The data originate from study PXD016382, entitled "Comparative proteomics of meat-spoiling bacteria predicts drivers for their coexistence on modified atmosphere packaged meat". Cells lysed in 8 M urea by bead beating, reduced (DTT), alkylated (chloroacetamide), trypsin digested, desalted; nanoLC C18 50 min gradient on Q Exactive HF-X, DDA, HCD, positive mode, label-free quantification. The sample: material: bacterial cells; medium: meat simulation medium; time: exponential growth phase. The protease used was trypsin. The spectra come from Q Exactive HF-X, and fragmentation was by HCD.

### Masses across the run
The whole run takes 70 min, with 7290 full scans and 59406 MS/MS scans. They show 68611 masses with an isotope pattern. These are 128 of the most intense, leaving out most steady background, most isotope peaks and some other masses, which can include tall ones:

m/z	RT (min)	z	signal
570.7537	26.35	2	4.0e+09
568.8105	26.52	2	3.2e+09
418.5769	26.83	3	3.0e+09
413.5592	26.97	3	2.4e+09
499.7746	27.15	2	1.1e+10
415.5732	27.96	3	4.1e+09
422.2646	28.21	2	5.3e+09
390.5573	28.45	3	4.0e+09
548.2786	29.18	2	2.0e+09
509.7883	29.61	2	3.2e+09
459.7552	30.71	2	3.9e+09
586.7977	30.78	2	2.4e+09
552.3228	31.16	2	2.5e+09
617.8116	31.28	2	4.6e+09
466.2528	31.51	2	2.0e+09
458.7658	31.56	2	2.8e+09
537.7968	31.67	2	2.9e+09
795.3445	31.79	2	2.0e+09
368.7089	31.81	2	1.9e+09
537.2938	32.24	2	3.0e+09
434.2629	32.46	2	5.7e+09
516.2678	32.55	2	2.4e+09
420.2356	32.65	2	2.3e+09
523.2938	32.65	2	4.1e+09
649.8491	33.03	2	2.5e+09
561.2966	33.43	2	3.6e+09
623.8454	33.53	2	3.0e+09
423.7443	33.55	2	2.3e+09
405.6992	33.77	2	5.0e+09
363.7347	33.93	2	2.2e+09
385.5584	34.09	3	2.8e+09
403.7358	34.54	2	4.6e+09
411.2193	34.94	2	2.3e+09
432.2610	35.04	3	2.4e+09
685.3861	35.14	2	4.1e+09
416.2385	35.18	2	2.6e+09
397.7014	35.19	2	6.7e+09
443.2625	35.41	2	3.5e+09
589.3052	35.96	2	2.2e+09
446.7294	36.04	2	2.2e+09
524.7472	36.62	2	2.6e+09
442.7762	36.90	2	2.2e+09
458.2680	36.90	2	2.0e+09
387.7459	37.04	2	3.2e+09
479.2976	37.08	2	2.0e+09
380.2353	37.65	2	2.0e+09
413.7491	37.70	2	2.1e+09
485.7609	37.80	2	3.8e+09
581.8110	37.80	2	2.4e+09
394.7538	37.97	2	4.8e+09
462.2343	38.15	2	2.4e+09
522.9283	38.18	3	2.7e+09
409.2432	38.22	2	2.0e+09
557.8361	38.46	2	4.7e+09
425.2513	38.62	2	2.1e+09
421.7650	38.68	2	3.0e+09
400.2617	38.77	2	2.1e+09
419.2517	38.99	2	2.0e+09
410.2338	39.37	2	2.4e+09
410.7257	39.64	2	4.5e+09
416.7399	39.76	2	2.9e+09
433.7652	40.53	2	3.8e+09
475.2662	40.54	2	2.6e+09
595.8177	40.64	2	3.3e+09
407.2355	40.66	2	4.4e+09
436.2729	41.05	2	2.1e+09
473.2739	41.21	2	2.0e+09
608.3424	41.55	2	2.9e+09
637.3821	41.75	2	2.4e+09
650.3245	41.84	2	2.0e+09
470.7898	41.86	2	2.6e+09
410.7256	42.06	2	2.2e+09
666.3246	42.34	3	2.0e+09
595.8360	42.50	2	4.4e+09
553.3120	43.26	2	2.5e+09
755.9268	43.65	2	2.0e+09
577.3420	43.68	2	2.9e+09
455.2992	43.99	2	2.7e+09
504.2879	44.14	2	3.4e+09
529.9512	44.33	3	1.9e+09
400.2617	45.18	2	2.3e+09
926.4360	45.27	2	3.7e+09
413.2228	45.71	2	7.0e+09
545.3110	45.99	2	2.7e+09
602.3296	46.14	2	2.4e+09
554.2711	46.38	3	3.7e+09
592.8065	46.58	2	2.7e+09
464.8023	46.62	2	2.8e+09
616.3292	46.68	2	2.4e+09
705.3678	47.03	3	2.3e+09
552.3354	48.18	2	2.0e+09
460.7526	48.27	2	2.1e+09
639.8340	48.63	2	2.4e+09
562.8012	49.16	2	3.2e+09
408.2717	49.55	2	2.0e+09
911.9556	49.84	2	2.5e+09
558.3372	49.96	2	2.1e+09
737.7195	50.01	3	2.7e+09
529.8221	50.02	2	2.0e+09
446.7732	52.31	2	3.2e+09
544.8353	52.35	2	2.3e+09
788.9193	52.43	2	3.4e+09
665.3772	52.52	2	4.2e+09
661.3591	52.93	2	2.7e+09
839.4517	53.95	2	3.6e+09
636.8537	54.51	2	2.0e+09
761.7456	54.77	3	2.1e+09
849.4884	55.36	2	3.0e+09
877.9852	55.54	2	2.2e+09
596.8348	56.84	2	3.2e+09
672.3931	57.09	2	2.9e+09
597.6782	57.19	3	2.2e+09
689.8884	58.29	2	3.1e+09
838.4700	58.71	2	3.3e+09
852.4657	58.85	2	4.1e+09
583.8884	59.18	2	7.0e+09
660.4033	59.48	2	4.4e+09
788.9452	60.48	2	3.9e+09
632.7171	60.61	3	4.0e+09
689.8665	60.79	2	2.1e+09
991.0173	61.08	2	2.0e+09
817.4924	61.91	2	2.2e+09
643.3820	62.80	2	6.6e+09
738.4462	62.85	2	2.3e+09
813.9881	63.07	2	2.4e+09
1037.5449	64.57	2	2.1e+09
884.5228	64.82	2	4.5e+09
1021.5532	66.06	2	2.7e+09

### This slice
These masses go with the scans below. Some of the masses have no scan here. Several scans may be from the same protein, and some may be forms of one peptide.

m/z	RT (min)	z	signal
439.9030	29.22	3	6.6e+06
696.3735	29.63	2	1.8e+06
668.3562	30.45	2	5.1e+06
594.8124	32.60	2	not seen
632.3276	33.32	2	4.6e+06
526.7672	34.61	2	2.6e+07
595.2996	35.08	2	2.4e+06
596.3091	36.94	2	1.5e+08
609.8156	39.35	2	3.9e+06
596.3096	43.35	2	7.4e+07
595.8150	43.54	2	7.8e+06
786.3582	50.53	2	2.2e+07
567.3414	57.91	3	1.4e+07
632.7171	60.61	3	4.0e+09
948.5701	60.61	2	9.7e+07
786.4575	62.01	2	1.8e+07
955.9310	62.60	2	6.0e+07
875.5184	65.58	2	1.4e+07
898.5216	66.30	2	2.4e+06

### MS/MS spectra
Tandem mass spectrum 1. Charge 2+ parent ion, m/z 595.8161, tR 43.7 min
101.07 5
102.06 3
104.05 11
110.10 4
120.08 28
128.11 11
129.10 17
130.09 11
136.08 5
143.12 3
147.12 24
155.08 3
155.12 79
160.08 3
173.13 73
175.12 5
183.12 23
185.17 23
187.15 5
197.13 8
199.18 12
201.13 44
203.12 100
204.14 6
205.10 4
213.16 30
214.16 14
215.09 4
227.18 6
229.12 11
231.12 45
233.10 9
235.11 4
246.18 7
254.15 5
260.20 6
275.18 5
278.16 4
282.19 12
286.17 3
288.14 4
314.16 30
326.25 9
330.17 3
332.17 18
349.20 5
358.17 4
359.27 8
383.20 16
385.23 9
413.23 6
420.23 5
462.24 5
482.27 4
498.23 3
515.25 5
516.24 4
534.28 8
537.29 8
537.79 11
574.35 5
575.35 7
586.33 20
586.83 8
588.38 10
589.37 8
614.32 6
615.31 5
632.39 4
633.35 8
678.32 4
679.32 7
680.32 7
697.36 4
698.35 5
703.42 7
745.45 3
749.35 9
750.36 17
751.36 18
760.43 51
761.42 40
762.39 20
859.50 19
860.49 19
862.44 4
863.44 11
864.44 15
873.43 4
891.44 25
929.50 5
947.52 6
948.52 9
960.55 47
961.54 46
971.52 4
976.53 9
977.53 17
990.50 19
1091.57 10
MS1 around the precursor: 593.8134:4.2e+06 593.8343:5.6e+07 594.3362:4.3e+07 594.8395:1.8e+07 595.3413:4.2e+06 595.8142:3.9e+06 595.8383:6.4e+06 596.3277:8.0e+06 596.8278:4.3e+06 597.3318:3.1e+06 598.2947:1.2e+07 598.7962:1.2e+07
Call: VTVEEVNAAMK (0.99)
Annotated peaks: 102.06 -> imm E, 104.05 -> imm M, 129.10 -> y1-H2O, 130.09 -> y1-NH3, 147.12 -> y1, 173.13 -> a2, 183.12 -> b2-H2O, 201.13 -> b2, 278.16 -> y2, 282.19 -> b3-H2O, 330.17 -> internal TVE, 332.17 -> y3-NH3, 349.20 -> y3, 358.17 -> internal VEE, 420.23 -> y4, 534.28 -> y5, 633.35 -> y6, 762.39 -> y7, 873.43 -> y8-H2O, 891.44 -> y8, 990.50 -> y9

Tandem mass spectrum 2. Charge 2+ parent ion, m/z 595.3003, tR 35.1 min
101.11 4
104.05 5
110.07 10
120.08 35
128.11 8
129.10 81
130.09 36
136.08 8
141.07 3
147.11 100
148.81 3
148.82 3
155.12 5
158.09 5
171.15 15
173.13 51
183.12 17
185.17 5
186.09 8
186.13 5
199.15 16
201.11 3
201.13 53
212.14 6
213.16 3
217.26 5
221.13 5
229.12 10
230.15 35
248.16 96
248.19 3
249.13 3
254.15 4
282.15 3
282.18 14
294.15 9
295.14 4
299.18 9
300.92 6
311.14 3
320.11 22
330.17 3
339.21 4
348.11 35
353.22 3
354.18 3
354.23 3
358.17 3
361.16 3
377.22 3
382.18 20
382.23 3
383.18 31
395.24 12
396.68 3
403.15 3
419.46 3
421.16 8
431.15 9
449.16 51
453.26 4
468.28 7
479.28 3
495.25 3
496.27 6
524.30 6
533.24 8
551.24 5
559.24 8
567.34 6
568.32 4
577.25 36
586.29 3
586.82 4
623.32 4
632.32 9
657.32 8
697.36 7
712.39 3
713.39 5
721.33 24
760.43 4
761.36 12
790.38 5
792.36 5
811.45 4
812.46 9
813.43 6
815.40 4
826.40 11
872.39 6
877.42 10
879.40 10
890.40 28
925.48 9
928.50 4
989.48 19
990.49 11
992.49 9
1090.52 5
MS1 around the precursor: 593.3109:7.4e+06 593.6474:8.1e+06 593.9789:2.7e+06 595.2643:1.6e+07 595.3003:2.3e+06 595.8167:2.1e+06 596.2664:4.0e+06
Relative to scan 1, this peptide measures about 1.03 Da lighter. The peaks in common include scan 1's b2 and y1. Moved by the same mass: that scan's y5 to 533.24, y6 to 632.32, y7 to 761.36, y8 to 890.40, y9 to 989.48.
Call: VTVEEVN[Ammonia-loss]AAM[Oxidation]K (0.70)
Annotated peaks: 101.11 -> imm K, 104.05 -> imm M, 129.10 -> y1-H2O, 130.09 -> y1-NH3, 147.11 -> y1, 173.13 -> a2, 183.12 -> b2-H2O, 201.13 -> b2, 230.15 -> y2-CH4SO, 282.18 -> b3-H2O, 294.15 -> y2, 330.17 -> internal TVE, 358.17 -> internal VEE, 533.24 -> y5, 568.32 -> y6-CH4SO, 586.29 -> p-H2O++, 632.32 -> y6, 697.36 -> y7-CH4SO, 761.36 -> y7, 826.40 -> y8-CH4SO, 872.39 -> y8-H2O, 890.40 -> y8, 925.48 -> y9-CH4SO, 989.48 -> y9, 1090.52 -> y10

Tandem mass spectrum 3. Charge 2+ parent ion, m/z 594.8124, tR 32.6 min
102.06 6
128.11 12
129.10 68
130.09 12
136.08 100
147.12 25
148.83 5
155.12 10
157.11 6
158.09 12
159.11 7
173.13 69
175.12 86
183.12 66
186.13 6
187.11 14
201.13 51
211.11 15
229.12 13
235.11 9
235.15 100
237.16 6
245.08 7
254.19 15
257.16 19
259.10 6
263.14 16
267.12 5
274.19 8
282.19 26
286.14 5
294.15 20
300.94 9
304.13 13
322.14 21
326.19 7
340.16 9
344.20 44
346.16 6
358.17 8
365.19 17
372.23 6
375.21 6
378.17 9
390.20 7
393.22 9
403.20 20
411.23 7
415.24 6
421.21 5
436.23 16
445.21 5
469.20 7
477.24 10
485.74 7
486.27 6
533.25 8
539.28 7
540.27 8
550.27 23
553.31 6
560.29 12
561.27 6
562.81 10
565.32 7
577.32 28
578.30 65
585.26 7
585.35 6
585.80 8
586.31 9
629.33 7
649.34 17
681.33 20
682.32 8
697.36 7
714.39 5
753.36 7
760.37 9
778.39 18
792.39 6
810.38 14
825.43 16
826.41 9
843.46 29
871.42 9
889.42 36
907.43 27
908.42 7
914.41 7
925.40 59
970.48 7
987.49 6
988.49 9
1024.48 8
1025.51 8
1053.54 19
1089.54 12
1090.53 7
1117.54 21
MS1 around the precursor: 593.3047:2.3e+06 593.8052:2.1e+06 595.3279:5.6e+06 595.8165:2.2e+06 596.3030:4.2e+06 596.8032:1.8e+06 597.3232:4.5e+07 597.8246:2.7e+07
Relative to scan 1, the neutral mass is about 2.01 Da lighter. Shared peaks include scan 1's b2 and y1. Shifted by that mass: that scan's y8 to 889.42, y9 to 988.49.
Call: VTVE[Dehydrated]EVNAAM[Oxidation]K (0.90)
Annotated peaks: 102.06 -> imm E, 129.10 -> y1-H2O, 130.09 -> y1-NH3, 147.12 -> y1, 173.13 -> a2, 183.12 -> b2-H2O, 201.13 -> b2, 282.19 -> b3-H2O, 294.15 -> y2, 322.14 -> internal VE[Dehydrated]E-H2O, 340.16 -> internal VE[Dehydrated]E, 365.19 -> y3, 372.23 -> y4-CH4SO, 393.22 -> b4-H2O, 411.23 -> b4, 436.23 -> y4, 445.21 -> y8++, 485.74 -> y9-H2O++, 486.27 -> y5-CH4SO, 533.25 -> y5-NH3, 540.27 -> b5, 550.27 -> y5, 562.81 -> p-CH4SO++, 585.35 -> y6-CH4SO, 585.80 -> p-H2O++, 586.31 -> p-H2O++ 13C, 649.34 -> y6, 714.39 -> y7-CH4SO, 760.37 -> y7-H2O, 778.39 -> y7, 871.42 -> y8-H2O, 889.42 -> y8, 970.48 -> y9-H2O, 988.49 -> y9, 1089.54 -> y10

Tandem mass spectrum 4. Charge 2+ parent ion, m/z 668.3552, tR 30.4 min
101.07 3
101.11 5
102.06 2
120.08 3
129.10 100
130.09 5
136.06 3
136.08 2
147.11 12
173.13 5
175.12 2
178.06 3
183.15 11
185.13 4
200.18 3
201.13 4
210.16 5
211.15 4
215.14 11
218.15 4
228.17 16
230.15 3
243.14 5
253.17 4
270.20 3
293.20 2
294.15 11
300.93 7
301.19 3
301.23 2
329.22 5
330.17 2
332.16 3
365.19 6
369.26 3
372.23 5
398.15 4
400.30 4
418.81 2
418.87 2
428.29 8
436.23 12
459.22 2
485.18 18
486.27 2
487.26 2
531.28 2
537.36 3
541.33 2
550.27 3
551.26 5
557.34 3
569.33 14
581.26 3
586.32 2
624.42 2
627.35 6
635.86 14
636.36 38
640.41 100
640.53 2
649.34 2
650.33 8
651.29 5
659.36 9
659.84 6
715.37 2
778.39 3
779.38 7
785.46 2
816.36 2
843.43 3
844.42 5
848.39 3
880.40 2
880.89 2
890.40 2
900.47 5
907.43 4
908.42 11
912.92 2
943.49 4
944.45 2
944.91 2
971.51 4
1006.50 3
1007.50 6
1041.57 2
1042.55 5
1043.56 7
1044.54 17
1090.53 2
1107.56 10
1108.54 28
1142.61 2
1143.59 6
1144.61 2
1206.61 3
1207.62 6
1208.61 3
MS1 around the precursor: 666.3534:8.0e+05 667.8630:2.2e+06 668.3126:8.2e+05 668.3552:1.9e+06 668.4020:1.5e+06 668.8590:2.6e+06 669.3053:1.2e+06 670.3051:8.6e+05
Against scan 3, this peptide measures about 147.09 Da heavier. Recurring here: that scan's y1, y2, y3 and y4.
Call: KVTVEEVN[Deamidated]AAM[Oxidation]K (0.99)
Annotated peaks: 101.11 -> a1, 102.06 -> imm E, 129.10 -> y1-H2O, 130.09 -> y1-NH3, 147.11 -> y1, 200.18 -> a2, 210.16 -> b2-H2O, 211.15 -> b2-NH3, 228.17 -> b2, 230.15 -> y2-CH4SO, 294.15 -> y2, 301.19 -> y3-CH4SO, 301.23 -> a3, 329.22 -> b3, 330.17 -> internal TVE, 365.19 -> y3, 372.23 -> y4-CH4SO, 400.30 -> a4, 428.29 -> b4, 436.23 -> y4, 459.22 -> internal TVEE, 487.26 -> y5-CH4SO, 551.26 -> y5, 557.34 -> b5, 586.32 -> y6-CH4SO, 636.36 -> p-CH4SO++, 650.33 -> y6, 659.84 -> p-NH3++, 715.37 -> y7-CH4SO, 779.38 -> y7, 785.46 -> b7, 844.42 -> y8-CH4SO, 890.40 -> y8-H2O, 900.47 -> b8, 908.42 -> y8, 943.49 -> y9-CH4SO, 1042.55 -> b10, 1044.54 -> y10-CH4SO, 1090.53 -> y10-H2O, 1108.54 -> y10

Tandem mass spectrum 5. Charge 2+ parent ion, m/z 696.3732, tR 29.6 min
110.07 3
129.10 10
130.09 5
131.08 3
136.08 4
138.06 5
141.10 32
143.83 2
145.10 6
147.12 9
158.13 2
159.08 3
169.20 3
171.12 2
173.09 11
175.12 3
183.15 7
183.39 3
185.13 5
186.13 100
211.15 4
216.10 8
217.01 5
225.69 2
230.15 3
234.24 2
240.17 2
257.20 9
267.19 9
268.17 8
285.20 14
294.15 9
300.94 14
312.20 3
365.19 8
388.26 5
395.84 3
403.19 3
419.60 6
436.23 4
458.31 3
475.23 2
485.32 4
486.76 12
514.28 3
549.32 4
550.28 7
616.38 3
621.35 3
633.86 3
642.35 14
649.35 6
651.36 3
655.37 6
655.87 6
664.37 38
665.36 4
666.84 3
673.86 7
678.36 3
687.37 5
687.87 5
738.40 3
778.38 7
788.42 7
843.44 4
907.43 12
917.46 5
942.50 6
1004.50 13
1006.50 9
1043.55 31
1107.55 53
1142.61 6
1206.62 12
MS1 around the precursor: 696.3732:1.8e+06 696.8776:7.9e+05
Relative to scan 4, the neutral mass is about 56.04 Da heavier. Shared peaks include scan 4's y1, y2, y3 and y4.
Call: [Carbamidomethyl]-KVTVEEVNAAM[Oxidation]K (0.75); alternatively K[Carbamidomethyl]VTVEEVNAAM[Oxidation]K (0.10)
Localization is not certain.
Annotated peaks (first sequence): 129.10 -> y1-H2O, 130.09 -> y1-NH3, 147.12 -> y1, 158.13 -> a1, 186.13 -> b1, 230.15 -> y2-CH4SO, 257.20 -> a2, 267.19 -> b2-H2O, 268.17 -> b2-NH3, 285.20 -> b2, 294.15 -> y2, 365.19 -> y3, 436.23 -> y4, 514.28 -> b9++, 550.28 -> y5, 649.35 -> y6, 664.37 -> p-CH4SO++, 687.37 -> p-H2O++, 687.87 -> p-NH3++, 778.38 -> y7, 843.44 -> y8-CH4SO, 907.43 -> y8, 942.50 -> y9-CH4SO, 1006.50 -> y9, 1043.55 -> y10-CH4SO, 1107.55 -> y10, 1206.62 -> y11

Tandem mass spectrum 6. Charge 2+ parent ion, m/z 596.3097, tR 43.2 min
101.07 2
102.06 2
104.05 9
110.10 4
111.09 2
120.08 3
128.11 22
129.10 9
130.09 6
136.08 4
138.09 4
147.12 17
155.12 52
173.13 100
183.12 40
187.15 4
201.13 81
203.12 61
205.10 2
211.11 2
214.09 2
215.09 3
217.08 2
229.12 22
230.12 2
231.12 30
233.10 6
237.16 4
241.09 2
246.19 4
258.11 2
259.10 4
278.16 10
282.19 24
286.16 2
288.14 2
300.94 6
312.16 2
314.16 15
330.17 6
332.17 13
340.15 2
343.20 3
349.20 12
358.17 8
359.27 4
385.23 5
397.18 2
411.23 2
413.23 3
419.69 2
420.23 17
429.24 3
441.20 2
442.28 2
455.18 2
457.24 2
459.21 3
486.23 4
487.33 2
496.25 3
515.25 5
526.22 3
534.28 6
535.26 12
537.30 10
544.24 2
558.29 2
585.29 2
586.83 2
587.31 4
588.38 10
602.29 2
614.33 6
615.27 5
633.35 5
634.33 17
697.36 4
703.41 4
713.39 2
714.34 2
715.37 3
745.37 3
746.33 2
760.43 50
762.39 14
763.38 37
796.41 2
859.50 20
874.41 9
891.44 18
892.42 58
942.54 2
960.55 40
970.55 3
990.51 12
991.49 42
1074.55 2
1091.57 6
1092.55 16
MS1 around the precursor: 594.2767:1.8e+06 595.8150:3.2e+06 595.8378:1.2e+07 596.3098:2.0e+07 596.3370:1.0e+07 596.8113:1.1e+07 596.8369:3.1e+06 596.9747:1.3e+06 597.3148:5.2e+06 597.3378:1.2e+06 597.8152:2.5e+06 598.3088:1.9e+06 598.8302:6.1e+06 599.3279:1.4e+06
Against scan 1, this peptide measures about 0.99 Da heavier. The peaks in common include that scan's b2, y1, y2, y3 and y4. Moved by the same mass: scan 1's y5 to 535.26, y6 to 634.33, y7 to 763.38, y8 to 892.42, y9 to 991.49.
Call: VTVEEVN[Deamidated]AAMK (0.95)
Annotated peaks: 102.06 -> imm E, 104.05 -> imm M, 129.10 -> y1-H2O, 130.09 -> y1-NH3, 147.12 -> y1, 173.13 -> a2, 183.12 -> b2-H2O, 201.13 -> b2, 211.11 -> internal VE-H2O, 229.12 -> internal VE, 241.09 -> internal EE-H2O, 258.11 -> internal N[Deamidated]AA, 259.10 -> internal EE, 278.16 -> y2, 282.19 -> b3-H2O, 312.16 -> internal TVE-H2O, 330.17 -> internal TVE, 332.17 -> y3-NH3, 340.15 -> internal VEE-H2O, 349.20 -> y3, 358.17 -> internal VEE, 411.23 -> b4-H2O, 420.23 -> y4, 429.24 -> b4, 459.21 -> internal TVEE, 496.25 -> y9++, 535.26 -> y5, 558.29 -> b5, 634.33 -> y6, 745.37 -> y7-H2O, 763.38 -> y7, 874.41 -> y8-H2O, 892.42 -> y8, 991.49 -> y9, 1092.55 -> y10

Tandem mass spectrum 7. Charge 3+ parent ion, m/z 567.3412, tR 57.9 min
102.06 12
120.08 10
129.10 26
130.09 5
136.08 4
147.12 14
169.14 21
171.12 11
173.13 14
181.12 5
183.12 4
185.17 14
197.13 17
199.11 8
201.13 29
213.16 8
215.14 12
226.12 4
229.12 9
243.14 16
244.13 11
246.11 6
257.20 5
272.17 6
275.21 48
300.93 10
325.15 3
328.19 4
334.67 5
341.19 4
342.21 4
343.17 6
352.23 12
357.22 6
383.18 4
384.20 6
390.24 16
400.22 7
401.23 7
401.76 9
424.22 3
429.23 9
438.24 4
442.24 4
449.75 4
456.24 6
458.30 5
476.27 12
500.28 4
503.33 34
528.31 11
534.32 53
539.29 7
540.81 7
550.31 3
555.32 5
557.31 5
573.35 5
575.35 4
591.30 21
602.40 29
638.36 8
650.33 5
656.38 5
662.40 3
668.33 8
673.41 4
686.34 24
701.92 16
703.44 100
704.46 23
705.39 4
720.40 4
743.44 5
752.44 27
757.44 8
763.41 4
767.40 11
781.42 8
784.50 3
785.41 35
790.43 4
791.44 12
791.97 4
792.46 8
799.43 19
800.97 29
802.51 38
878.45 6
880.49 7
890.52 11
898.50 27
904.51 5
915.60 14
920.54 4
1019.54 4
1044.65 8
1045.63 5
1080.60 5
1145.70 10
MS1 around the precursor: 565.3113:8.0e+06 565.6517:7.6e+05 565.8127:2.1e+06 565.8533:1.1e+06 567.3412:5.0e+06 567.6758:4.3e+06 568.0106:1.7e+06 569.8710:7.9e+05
Call: VPTGSLTELVTVLDKK (0.99)
Annotated peaks: 102.06 -> imm E, 129.10 -> y1-H2O, 130.09 -> y1-NH3, 147.12 -> y1, 169.14 -> a2, 171.12 -> internal PT-CO, 173.13 -> internal SL-CO, 183.12 -> internal SL-H2O, 185.17 -> internal LV-CO, 197.13 -> b2, 199.11 -> internal PT, 201.13 -> internal SL, 213.16 -> internal LV, 215.14 -> internal LT, 229.12 -> internal LD, 243.14 -> internal EL, 244.13 -> internal DK, 246.11 -> internal TGS, 257.20 -> y2-H2O, 275.21 -> y2, 328.19 -> internal VLD, 342.21 -> internal ELV, 343.17 -> internal PTGS, 352.23 -> y6++, 357.22 -> internal LDK, 390.24 -> y3, 401.76 -> y7++, 424.22 -> b5-H2O, 442.24 -> b5, 458.30 -> y8++, 503.33 -> y4, 534.32 -> y15+++, 555.32 -> b6, 573.35 -> y10++, 602.40 -> y5, 638.36 -> b7-H2O, 673.41 -> y12++, 701.92 -> y13++, 703.44 -> y6, 743.44 -> y14-H2O++, 752.44 -> y14++, 767.40 -> b8-H2O, 784.50 -> y7-H2O, 785.41 -> b8, 791.97 -> y15-H2O++, 792.46 -> y15-NH3++, 800.97 -> y15++, 802.51 -> y7, 880.49 -> b9-H2O, 898.50 -> b9, 915.60 -> y8, 1044.65 -> y9, 1145.70 -> y10

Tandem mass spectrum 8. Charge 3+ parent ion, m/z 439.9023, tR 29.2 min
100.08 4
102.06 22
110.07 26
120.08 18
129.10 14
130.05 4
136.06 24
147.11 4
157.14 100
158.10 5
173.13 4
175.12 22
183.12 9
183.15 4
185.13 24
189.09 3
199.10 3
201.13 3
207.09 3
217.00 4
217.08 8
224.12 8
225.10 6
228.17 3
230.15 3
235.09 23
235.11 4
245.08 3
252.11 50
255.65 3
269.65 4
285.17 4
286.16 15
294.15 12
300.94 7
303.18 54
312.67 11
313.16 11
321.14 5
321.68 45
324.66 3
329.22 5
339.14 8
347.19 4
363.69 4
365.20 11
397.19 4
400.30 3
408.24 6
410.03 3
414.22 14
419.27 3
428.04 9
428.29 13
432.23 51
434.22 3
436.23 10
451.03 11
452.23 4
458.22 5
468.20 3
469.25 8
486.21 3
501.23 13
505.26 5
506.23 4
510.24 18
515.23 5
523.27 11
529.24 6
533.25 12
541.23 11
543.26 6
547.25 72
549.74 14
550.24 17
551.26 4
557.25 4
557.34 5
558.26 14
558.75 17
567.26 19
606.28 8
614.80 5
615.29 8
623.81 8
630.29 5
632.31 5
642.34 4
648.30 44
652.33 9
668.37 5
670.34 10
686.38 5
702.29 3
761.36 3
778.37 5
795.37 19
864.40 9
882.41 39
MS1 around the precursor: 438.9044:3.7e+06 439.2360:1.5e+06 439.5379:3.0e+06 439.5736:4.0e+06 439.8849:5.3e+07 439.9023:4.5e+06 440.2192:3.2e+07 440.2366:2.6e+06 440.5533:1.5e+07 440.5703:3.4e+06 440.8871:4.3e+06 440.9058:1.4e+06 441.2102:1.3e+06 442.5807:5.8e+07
Call: KVTVEEVN[Ammonia-loss]AAM[Oxidation]K (0.40)
Annotated peaks: 102.06 -> imm E, 129.10 -> y1-H2O, 147.11 -> y1, 228.17 -> b2, 230.15 -> y2-CH4SO, 294.15 -> y2, 329.22 -> b3, 400.30 -> a4, 428.29 -> b4, 436.23 -> y4, 469.25 -> y5-CH4SO, 533.25 -> y5, 557.34 -> b5, 615.29 -> y6-NH3, 632.31 -> y6, 668.37 -> b6-H2O, 686.38 -> b6, 761.36 -> y7

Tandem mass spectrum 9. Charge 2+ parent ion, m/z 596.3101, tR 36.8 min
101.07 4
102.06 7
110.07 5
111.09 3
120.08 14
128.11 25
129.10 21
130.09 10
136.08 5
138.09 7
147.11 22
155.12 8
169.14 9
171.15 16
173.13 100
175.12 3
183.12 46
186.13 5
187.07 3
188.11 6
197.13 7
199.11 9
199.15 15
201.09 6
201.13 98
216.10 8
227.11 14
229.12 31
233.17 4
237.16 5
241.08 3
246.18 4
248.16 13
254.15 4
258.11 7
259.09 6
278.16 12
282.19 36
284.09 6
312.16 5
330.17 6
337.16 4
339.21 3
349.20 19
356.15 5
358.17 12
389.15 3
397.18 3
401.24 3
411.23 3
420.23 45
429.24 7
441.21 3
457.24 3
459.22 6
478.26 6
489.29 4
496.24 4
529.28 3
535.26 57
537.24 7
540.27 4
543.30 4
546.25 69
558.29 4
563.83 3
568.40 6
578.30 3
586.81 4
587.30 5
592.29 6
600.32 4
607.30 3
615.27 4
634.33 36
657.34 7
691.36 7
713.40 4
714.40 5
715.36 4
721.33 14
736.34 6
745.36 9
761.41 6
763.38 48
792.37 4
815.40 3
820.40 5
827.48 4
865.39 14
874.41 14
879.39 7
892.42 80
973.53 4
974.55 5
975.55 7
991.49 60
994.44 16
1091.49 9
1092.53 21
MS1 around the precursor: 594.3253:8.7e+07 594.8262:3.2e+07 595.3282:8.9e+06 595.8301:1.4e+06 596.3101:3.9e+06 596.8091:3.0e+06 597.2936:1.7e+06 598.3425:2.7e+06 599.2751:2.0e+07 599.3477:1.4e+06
The same precursor as scan 6, but 6 min earlier. The peaks in common include that scan's y4, y5, y6, y7, y8, y9, y9++ and y10.
Call: VTVEEVN[Deamidated]AAMK (0.99)
Annotated peaks: 102.06 -> imm E, 129.10 -> y1-H2O, 130.09 -> y1-NH3, 147.11 -> y1, 173.13 -> a2, 183.12 -> b2-H2O, 187.07 -> internal N[Deamidated]A, 201.13 -> b2, 229.12 -> internal VE, 241.08 -> internal EE-H2O, 258.11 -> internal N[Deamidated]AA, 259.09 -> internal EE, 278.16 -> y2, 282.19 -> b3-H2O, 312.16 -> internal TVE-H2O, 330.17 -> internal TVE, 349.20 -> y3, 358.17 -> internal VEE, 389.15 -> internal N[Deamidated]AAM, 401.24 -> a4, 411.23 -> b4-H2O, 420.23 -> y4, 429.24 -> b4, 457.24 -> internal VEEV, 459.22 -> internal TVEE, 496.24 -> y9++, 535.26 -> y5, 540.27 -> b5-H2O, 558.29 -> b5, 587.30 -> p-H2O++, 634.33 -> y6, 745.36 -> y7-H2O, 763.38 -> y7, 874.41 -> y8-H2O, 892.42 -> y8, 991.49 -> y9, 1092.53 -> y10

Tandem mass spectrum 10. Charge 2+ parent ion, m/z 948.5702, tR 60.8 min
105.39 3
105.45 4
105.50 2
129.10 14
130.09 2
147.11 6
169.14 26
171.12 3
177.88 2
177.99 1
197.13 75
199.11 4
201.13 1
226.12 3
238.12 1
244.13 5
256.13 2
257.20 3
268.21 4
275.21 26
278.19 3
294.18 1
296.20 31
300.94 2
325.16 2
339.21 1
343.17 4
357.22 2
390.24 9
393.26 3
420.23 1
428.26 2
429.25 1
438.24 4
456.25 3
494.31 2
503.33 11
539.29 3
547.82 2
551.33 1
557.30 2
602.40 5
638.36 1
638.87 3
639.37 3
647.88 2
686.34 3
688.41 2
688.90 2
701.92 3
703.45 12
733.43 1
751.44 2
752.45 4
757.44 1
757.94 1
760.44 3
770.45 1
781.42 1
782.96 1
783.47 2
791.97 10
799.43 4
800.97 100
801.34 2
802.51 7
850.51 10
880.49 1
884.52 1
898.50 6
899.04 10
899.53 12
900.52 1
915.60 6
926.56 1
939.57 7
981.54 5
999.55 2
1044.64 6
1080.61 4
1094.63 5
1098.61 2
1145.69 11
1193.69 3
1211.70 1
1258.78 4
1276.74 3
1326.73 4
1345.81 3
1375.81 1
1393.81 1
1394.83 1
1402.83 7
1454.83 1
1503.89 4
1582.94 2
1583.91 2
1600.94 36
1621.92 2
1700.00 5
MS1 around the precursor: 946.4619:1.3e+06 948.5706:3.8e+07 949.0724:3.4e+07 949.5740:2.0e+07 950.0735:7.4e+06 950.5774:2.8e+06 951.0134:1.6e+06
Against scan 7, this peptide measures about 196.12 Da heavier. Recurring here: scan 7's y5, y6, y8, y9, y10, y13++, y14++ and y15++. Moved by the same mass: that scan's b5 to 638.36 (b7 here), b6 to 751.44 (b8 here), b8 to 981.54 (b10 here), b9 to 1094.63 (b11 here).
Call: VPVPTGSLTELVTVLDKK (0.99)
Annotated peaks: 129.10 -> y1-H2O, 130.09 -> y1-NH3, 147.11 -> y1, 169.14 -> a2, 171.12 -> internal PT-CO, 197.13 -> b2, 199.11 -> internal PT, 201.13 -> internal SL, 238.12 -> internal PTG-H2O, 244.13 -> internal DK, 256.13 -> internal PTG, 257.20 -> y2-H2O, 268.21 -> a3, 275.21 -> y2, 278.19 -> b3-H2O, 294.18 -> internal PVP, 296.20 -> b3, 343.17 -> internal PTGS, 357.22 -> internal LDK, 390.24 -> y3, 393.26 -> b4, 456.25 -> internal PTGSL, 494.31 -> b5, 503.33 -> y4, 539.29 -> internal PVPTGS, 551.33 -> b6, 557.30 -> internal PTGSLT, 602.40 -> y5, 638.36 -> b7, 701.92 -> y13++, 703.45 -> y6, 733.43 -> b8-H2O, 751.44 -> b8, 752.45 -> y14++, 791.97 -> y15-H2O++, 800.97 -> y15++, 850.51 -> y16++, 899.04 -> y17++, 899.53 -> y17++ 13C, 915.60 -> y8, 939.57 -> p-H2O++, 981.54 -> b10, 1044.64 -> y9, 1094.63 -> b11, 1145.69 -> y10, 1193.69 -> b12, 1258.78 -> y11, 1276.74 -> b13-H2O, 1345.81 -> y12, 1375.81 -> b14-H2O, 1393.81 -> b14, 1402.83 -> y13, 1503.89 -> y14, 1583.91 -> y15-NH3, 1600.94 -> y15, 1621.92 -> b16, 1700.00 -> y16

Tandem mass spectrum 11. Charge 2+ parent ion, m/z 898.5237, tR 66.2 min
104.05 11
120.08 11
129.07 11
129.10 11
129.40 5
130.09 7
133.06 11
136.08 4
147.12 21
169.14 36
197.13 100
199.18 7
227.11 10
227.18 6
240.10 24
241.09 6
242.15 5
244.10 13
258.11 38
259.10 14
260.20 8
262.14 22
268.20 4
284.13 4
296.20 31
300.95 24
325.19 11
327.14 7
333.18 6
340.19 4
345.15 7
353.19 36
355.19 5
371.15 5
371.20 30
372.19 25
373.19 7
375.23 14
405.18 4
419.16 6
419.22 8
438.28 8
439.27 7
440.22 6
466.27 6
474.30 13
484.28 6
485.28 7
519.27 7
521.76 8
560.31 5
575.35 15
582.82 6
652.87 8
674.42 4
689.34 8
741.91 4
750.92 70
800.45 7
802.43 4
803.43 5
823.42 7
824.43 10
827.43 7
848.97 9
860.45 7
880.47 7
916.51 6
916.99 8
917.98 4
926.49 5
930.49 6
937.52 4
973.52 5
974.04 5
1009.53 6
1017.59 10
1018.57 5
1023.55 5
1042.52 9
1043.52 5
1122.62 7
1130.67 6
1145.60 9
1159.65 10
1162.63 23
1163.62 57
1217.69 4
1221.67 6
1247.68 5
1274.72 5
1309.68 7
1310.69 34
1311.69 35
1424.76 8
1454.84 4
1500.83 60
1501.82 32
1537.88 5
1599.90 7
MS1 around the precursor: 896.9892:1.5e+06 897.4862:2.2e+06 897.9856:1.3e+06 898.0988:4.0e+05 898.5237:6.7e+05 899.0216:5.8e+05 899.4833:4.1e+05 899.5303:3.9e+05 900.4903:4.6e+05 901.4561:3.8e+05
Compared with scan 10, this peptide measures about 100.09 Da lighter. The peaks in common include scan 10's b2, b3 and y1. Moved by the same mass, divided by the ion's charge: scan 10's y15 to 1500.83 (y14 here), y15++ to 750.92 (y14++ here), y16 to 1599.90 (y15 here), y16++ to 800.45 (y15++ here), y17++ to 848.97 (y16++ here).
Call: VPVPT[Formyl]GSLTELVTVLDK (0.60); alternatively VPVPTGS[Formyl]LTELVTVLDK (0.30)
Localization is not certain.
Annotated peaks (first sequence): 129.10 -> y1-H2O, 130.09 -> y1-NH3, 147.12 -> y1, 169.14 -> a2, 197.13 -> b2, 262.14 -> y2, 268.20 -> a3, 284.13 -> internal PT[Formyl]G, 296.20 -> b3, 375.23 -> y3, 474.30 -> y4, 575.35 -> y5, 674.42 -> y6, 741.91 -> y14-H2O++, 750.92 -> y14++, 800.45 -> y15++, 848.97 -> y16++, 880.47 -> b9, 1009.53 -> b10, 1017.59 -> y9, 1122.62 -> b11, 1130.67 -> y10, 1217.69 -> y11, 1221.67 -> b12, 1274.72 -> y12, 1500.83 -> y14, 1599.90 -> y15

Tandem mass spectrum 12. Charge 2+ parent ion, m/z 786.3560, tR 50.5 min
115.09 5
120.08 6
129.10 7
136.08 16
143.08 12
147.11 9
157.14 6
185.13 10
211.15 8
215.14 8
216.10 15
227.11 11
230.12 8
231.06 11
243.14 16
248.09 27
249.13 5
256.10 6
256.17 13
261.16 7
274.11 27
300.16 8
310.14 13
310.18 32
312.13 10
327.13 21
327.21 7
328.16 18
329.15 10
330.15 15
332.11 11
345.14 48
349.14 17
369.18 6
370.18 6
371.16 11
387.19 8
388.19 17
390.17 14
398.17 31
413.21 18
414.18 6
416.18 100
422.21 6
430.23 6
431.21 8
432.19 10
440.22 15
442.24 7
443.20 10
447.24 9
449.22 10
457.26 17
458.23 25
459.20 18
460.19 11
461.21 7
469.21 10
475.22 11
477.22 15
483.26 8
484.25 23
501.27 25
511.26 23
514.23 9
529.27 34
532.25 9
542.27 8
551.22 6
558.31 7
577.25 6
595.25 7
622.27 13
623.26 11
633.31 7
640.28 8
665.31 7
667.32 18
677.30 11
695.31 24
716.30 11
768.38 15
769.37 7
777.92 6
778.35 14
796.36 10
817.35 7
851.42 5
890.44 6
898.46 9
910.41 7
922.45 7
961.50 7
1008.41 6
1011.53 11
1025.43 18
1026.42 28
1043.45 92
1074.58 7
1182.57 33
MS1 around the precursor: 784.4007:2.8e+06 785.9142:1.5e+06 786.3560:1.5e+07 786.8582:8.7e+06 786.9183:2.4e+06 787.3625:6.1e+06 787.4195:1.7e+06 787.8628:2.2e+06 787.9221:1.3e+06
Call: AASDAIPETFGYTND (0.99)
Annotated peaks: 115.09 -> a2, 120.08 -> imm F, 136.08 -> imm Y, 143.08 -> b2, 230.12 -> b3, 231.06 -> y2-NH3, 248.09 -> y2, 256.10 -> internal ASD-H2O, 274.11 -> internal ASD, 300.16 -> internal DAI, 310.14 -> internal PET-H2O, 327.13 -> b4-H2O, 328.16 -> internal PET, 332.11 -> y3-NH3, 345.14 -> b4, 349.14 -> y3, 387.19 -> internal SDAI, 388.19 -> a5, 398.17 -> b5-H2O, 416.18 -> b5, 469.21 -> internal TFGY, 475.22 -> internal PETF, 501.27 -> a6, 511.26 -> b6-H2O, 529.27 -> b6, 532.25 -> internal PETFG, 551.22 -> y5-H2O, 695.31 -> internal PETFGY, 716.30 -> y6, 817.35 -> y7, 1025.43 -> y9-H2O, 1026.42 -> y9-NH3, 1043.45 -> y9

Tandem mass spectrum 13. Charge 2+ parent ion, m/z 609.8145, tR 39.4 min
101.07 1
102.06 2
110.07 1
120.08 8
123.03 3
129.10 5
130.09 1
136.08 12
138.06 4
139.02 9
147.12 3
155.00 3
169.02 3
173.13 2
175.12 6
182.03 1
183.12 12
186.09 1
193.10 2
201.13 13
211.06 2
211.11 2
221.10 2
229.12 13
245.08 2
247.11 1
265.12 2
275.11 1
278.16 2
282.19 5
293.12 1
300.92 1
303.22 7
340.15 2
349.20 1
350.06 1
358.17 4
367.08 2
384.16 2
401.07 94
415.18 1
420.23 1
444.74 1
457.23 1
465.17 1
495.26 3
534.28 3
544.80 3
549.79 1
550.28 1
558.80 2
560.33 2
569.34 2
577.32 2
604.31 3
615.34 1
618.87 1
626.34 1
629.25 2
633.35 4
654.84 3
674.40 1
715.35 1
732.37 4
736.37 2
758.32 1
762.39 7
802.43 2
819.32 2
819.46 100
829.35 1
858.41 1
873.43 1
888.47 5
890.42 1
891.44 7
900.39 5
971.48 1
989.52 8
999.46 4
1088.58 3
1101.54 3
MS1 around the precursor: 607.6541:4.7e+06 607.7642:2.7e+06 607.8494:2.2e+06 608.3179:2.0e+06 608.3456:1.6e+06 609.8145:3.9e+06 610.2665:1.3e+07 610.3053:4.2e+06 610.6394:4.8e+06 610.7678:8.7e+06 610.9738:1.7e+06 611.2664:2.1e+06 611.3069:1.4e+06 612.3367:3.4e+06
Call: [Formyl]-VTVEEVNAAMK (0.25); alternatively VT[Formyl]VEEVNAAMK (0.15)
Localization is not certain.
Annotated peaks (first sequence): 102.06 -> imm E, 129.10 -> y1-H2O, 130.09 -> y1-NH3, 147.12 -> y1, 201.13 -> a2, 211.11 -> b2-H2O, 229.12 -> b2, 278.16 -> y2, 349.20 -> y3, 420.23 -> y4, 457.23 -> b4, 534.28 -> y5, 633.35 -> y6, 762.39 -> y7, 873.43 -> y8-H2O, 891.44 -> y8

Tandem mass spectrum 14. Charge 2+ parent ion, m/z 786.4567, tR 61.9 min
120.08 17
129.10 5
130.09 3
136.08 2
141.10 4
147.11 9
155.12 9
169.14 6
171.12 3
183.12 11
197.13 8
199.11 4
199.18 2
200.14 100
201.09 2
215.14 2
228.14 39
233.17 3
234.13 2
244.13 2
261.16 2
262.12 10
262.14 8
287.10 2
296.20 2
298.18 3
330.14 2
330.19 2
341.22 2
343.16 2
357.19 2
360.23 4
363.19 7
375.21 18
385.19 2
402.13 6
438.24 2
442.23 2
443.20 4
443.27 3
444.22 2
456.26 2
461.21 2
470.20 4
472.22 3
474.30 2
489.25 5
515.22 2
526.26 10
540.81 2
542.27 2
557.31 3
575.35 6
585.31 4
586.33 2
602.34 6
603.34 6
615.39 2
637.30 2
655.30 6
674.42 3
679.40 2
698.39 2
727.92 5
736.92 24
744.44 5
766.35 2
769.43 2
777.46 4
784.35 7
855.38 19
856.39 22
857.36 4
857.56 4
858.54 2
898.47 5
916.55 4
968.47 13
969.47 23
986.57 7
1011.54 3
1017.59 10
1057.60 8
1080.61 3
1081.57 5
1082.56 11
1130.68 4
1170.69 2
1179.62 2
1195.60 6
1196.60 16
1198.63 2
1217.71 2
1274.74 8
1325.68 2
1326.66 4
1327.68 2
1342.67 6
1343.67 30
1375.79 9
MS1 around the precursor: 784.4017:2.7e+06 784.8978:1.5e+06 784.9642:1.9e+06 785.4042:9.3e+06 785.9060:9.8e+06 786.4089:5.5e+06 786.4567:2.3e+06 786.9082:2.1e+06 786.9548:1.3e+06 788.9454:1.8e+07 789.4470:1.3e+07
Against scan 7, the neutral mass is about 128.10 Da lighter. The peaks in common include scan 7's b2, b5 and y1. Shifted by that mass: scan 7's y3 to 262.14 (y2 here), y5 to 474.30 (y4 here), y6 to 575.35 (y5 here), y7 to 674.42 (y6 here), y9 to 916.55 (y8 here).
Call: VPTGSLTELVTVLDK (0.99)
Annotated peaks: 129.10 -> y1-H2O, 130.09 -> y1-NH3, 147.11 -> y1, 169.14 -> a2, 197.13 -> b2, 244.13 -> y2-H2O, 262.14 -> y2, 298.18 -> b3, 442.23 -> b5, 474.30 -> y4, 575.35 -> y5, 674.42 -> y6, 727.92 -> y14-H2O++, 736.92 -> y14++, 777.46 -> p-H2O++, 916.55 -> y8, 1017.59 -> y9, 1080.61 -> b11-H2O, 1130.68 -> y10, 1217.71 -> y11, 1274.74 -> y12, 1375.79 -> y13

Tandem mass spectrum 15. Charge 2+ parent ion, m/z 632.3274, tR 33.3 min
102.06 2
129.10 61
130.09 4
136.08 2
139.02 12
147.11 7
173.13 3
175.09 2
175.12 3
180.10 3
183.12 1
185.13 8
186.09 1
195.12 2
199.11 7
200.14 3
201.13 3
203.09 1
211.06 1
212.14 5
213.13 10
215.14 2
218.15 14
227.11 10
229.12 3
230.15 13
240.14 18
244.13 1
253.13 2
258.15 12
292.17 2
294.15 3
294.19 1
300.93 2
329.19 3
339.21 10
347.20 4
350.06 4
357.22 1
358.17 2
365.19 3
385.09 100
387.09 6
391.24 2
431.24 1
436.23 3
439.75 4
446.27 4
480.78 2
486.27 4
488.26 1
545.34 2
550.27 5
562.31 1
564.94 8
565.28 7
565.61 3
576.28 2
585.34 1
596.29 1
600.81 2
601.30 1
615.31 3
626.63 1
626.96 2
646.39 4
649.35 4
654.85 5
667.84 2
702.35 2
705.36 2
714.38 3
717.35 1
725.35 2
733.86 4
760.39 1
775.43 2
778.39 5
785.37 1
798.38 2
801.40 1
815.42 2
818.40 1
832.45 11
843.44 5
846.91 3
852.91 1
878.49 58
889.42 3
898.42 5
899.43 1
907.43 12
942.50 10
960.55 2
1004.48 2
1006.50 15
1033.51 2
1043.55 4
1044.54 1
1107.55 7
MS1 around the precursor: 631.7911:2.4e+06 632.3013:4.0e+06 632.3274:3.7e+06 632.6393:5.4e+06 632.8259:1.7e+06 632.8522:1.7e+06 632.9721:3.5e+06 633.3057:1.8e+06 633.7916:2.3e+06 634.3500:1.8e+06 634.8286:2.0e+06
Compared with scan 3, this peptide measures about 75.03 Da heavier. Recurring here: that scan's y1, y2, y3, y4, y5, y6 and y7. Moved by the same mass: scan 3's b4 to 486.27, b5 to 615.31.
Call: [Carbamidomethyl]-VTVEEVNAAM[Oxidation]K (0.85)
Annotated peaks: 102.06 -> imm E, 129.10 -> a1, 130.09 -> y1-NH3, 147.11 -> y1, 230.15 -> a2, 240.14 -> b2-H2O, 258.15 -> b2, 294.15 -> y2, 339.21 -> b3-H2O, 357.22 -> b3, 358.17 -> internal VEE, 365.19 -> y3, 436.23 -> y4, 486.27 -> b4, 550.27 -> y5, 585.34 -> y6-CH4SO, 615.31 -> b5, 649.35 -> y6, 714.38 -> b6, 778.39 -> y7, 843.44 -> y8-CH4SO, 889.42 -> y8-H2O, 907.43 -> y8, 942.50 -> y9-CH4SO, 1006.50 -> y9, 1043.55 -> y10-CH4SO, 1107.55 -> y10

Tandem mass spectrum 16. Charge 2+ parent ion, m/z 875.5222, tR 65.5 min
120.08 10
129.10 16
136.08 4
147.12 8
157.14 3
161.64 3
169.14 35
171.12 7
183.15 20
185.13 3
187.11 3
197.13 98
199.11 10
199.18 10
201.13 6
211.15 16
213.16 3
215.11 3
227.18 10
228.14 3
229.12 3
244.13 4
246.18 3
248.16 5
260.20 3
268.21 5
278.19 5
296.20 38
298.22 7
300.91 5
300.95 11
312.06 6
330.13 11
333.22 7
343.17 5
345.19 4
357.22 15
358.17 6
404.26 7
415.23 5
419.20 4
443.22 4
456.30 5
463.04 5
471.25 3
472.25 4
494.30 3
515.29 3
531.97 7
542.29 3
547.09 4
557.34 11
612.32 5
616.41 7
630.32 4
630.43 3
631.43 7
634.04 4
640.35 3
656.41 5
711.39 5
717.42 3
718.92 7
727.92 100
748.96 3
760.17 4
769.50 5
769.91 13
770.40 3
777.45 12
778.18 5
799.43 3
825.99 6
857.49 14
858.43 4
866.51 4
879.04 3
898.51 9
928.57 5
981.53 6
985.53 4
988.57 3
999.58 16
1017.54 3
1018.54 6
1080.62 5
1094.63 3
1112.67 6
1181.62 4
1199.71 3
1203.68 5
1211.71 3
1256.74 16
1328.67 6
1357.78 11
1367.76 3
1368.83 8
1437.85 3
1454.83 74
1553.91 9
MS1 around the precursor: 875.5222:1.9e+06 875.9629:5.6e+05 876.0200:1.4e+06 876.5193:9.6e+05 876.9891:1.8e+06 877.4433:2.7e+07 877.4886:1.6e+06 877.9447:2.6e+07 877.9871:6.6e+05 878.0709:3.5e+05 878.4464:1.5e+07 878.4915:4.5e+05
Against scan 10, this peptide measures about 146.10 Da lighter. Recurring here: scan 10's b2, b3, b5, b10, b11 and y1. Moved by the same mass: scan 10's y6 to 557.34 (y5 here), y8 to 769.50 (y7 here), y10 to 999.58 (y9 here), y11 to 1112.67 (y10 here), y12 to 1199.71 (y11 here).
Call: VPVPTGSLTELVTVLD[Dehydrated]K (0.90)
Annotated peaks: 129.10 -> y1-H2O, 147.12 -> y1, 169.14 -> a2, 171.12 -> internal PT-CO, 197.13 -> b2, 199.11 -> internal PT, 201.13 -> internal SL, 213.16 -> internal LV, 244.13 -> y2, 268.21 -> a3, 278.19 -> b3-H2O, 296.20 -> b3, 343.17 -> internal PTGS, 357.22 -> y3, 494.30 -> b5, 557.34 -> y5, 656.41 -> y6, 718.92 -> y14-H2O++, 727.92 -> y14++, 769.50 -> y7, 777.45 -> y15++, 825.99 -> y16++, 866.51 -> p-H2O++, 981.53 -> b10, 999.58 -> y9, 1094.63 -> b11, 1112.67 -> y10, 1199.71 -> y11, 1256.74 -> y12, 1357.78 -> y13, 1454.83 -> y14, 1553.91 -> y15

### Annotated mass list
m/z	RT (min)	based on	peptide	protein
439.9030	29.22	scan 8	KVTVEEVN[Ammonia-loss]AAM[Oxidation]K (only a guess)	gap, if the peptide is right
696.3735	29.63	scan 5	[Carbamidomethyl]-KVTVEEVNAAM[Oxidation]K (site uncertain)	gap
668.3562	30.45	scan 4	KVTVEEVN[Deamidated]AAM[Oxidation]K	gap
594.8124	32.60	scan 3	VTVE[Dehydrated]EVNAAM[Oxidation]K	gap
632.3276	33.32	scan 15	[Carbamidomethyl]-VTVEEVNAAM[Oxidation]K	gap
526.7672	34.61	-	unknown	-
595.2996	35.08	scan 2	VTVEEVN[Ammonia-loss]AAM[Oxidation]K (uncertain)	gap, if the peptide is right
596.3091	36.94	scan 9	VTVEEVN[Deamidated]AAMK	gap
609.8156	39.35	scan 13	[Formyl]-VTVEEVNAAMK (only a guess)	gap, if the peptide is right
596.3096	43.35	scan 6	VTVEEVN[Deamidated]AAMK	gap
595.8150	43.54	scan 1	VTVEEVNAAMK	gap
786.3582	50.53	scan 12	AASDAIPETFGYTND	gap
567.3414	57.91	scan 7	VPTGSLTELVTVLDKK	gap
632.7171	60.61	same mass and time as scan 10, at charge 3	VPVPTGSLTELVTVLDKK	gap
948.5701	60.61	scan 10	VPVPTGSLTELVTVLDKK	gap
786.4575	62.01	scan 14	VPTGSLTELVTVLDK	gap
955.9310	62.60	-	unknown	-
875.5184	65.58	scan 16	VPVPTGSLTELVTVLD[Dehydrated]K	gap
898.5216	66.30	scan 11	VPVPT[Formyl]GSLTELVTVLDK (site uncertain)	gap

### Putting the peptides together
- Scans 1, 3, 4, 5, 6, 7, 9, 10, 11, 12, 14, 15 and 16: 7 peptides of Glyceraldehyde-3-phosphate dehydrogenase (gap, A0A1D2K175). These scans cover residues 235-278 of its 338 residues. Scans 2, 8 and 13 may belong here too.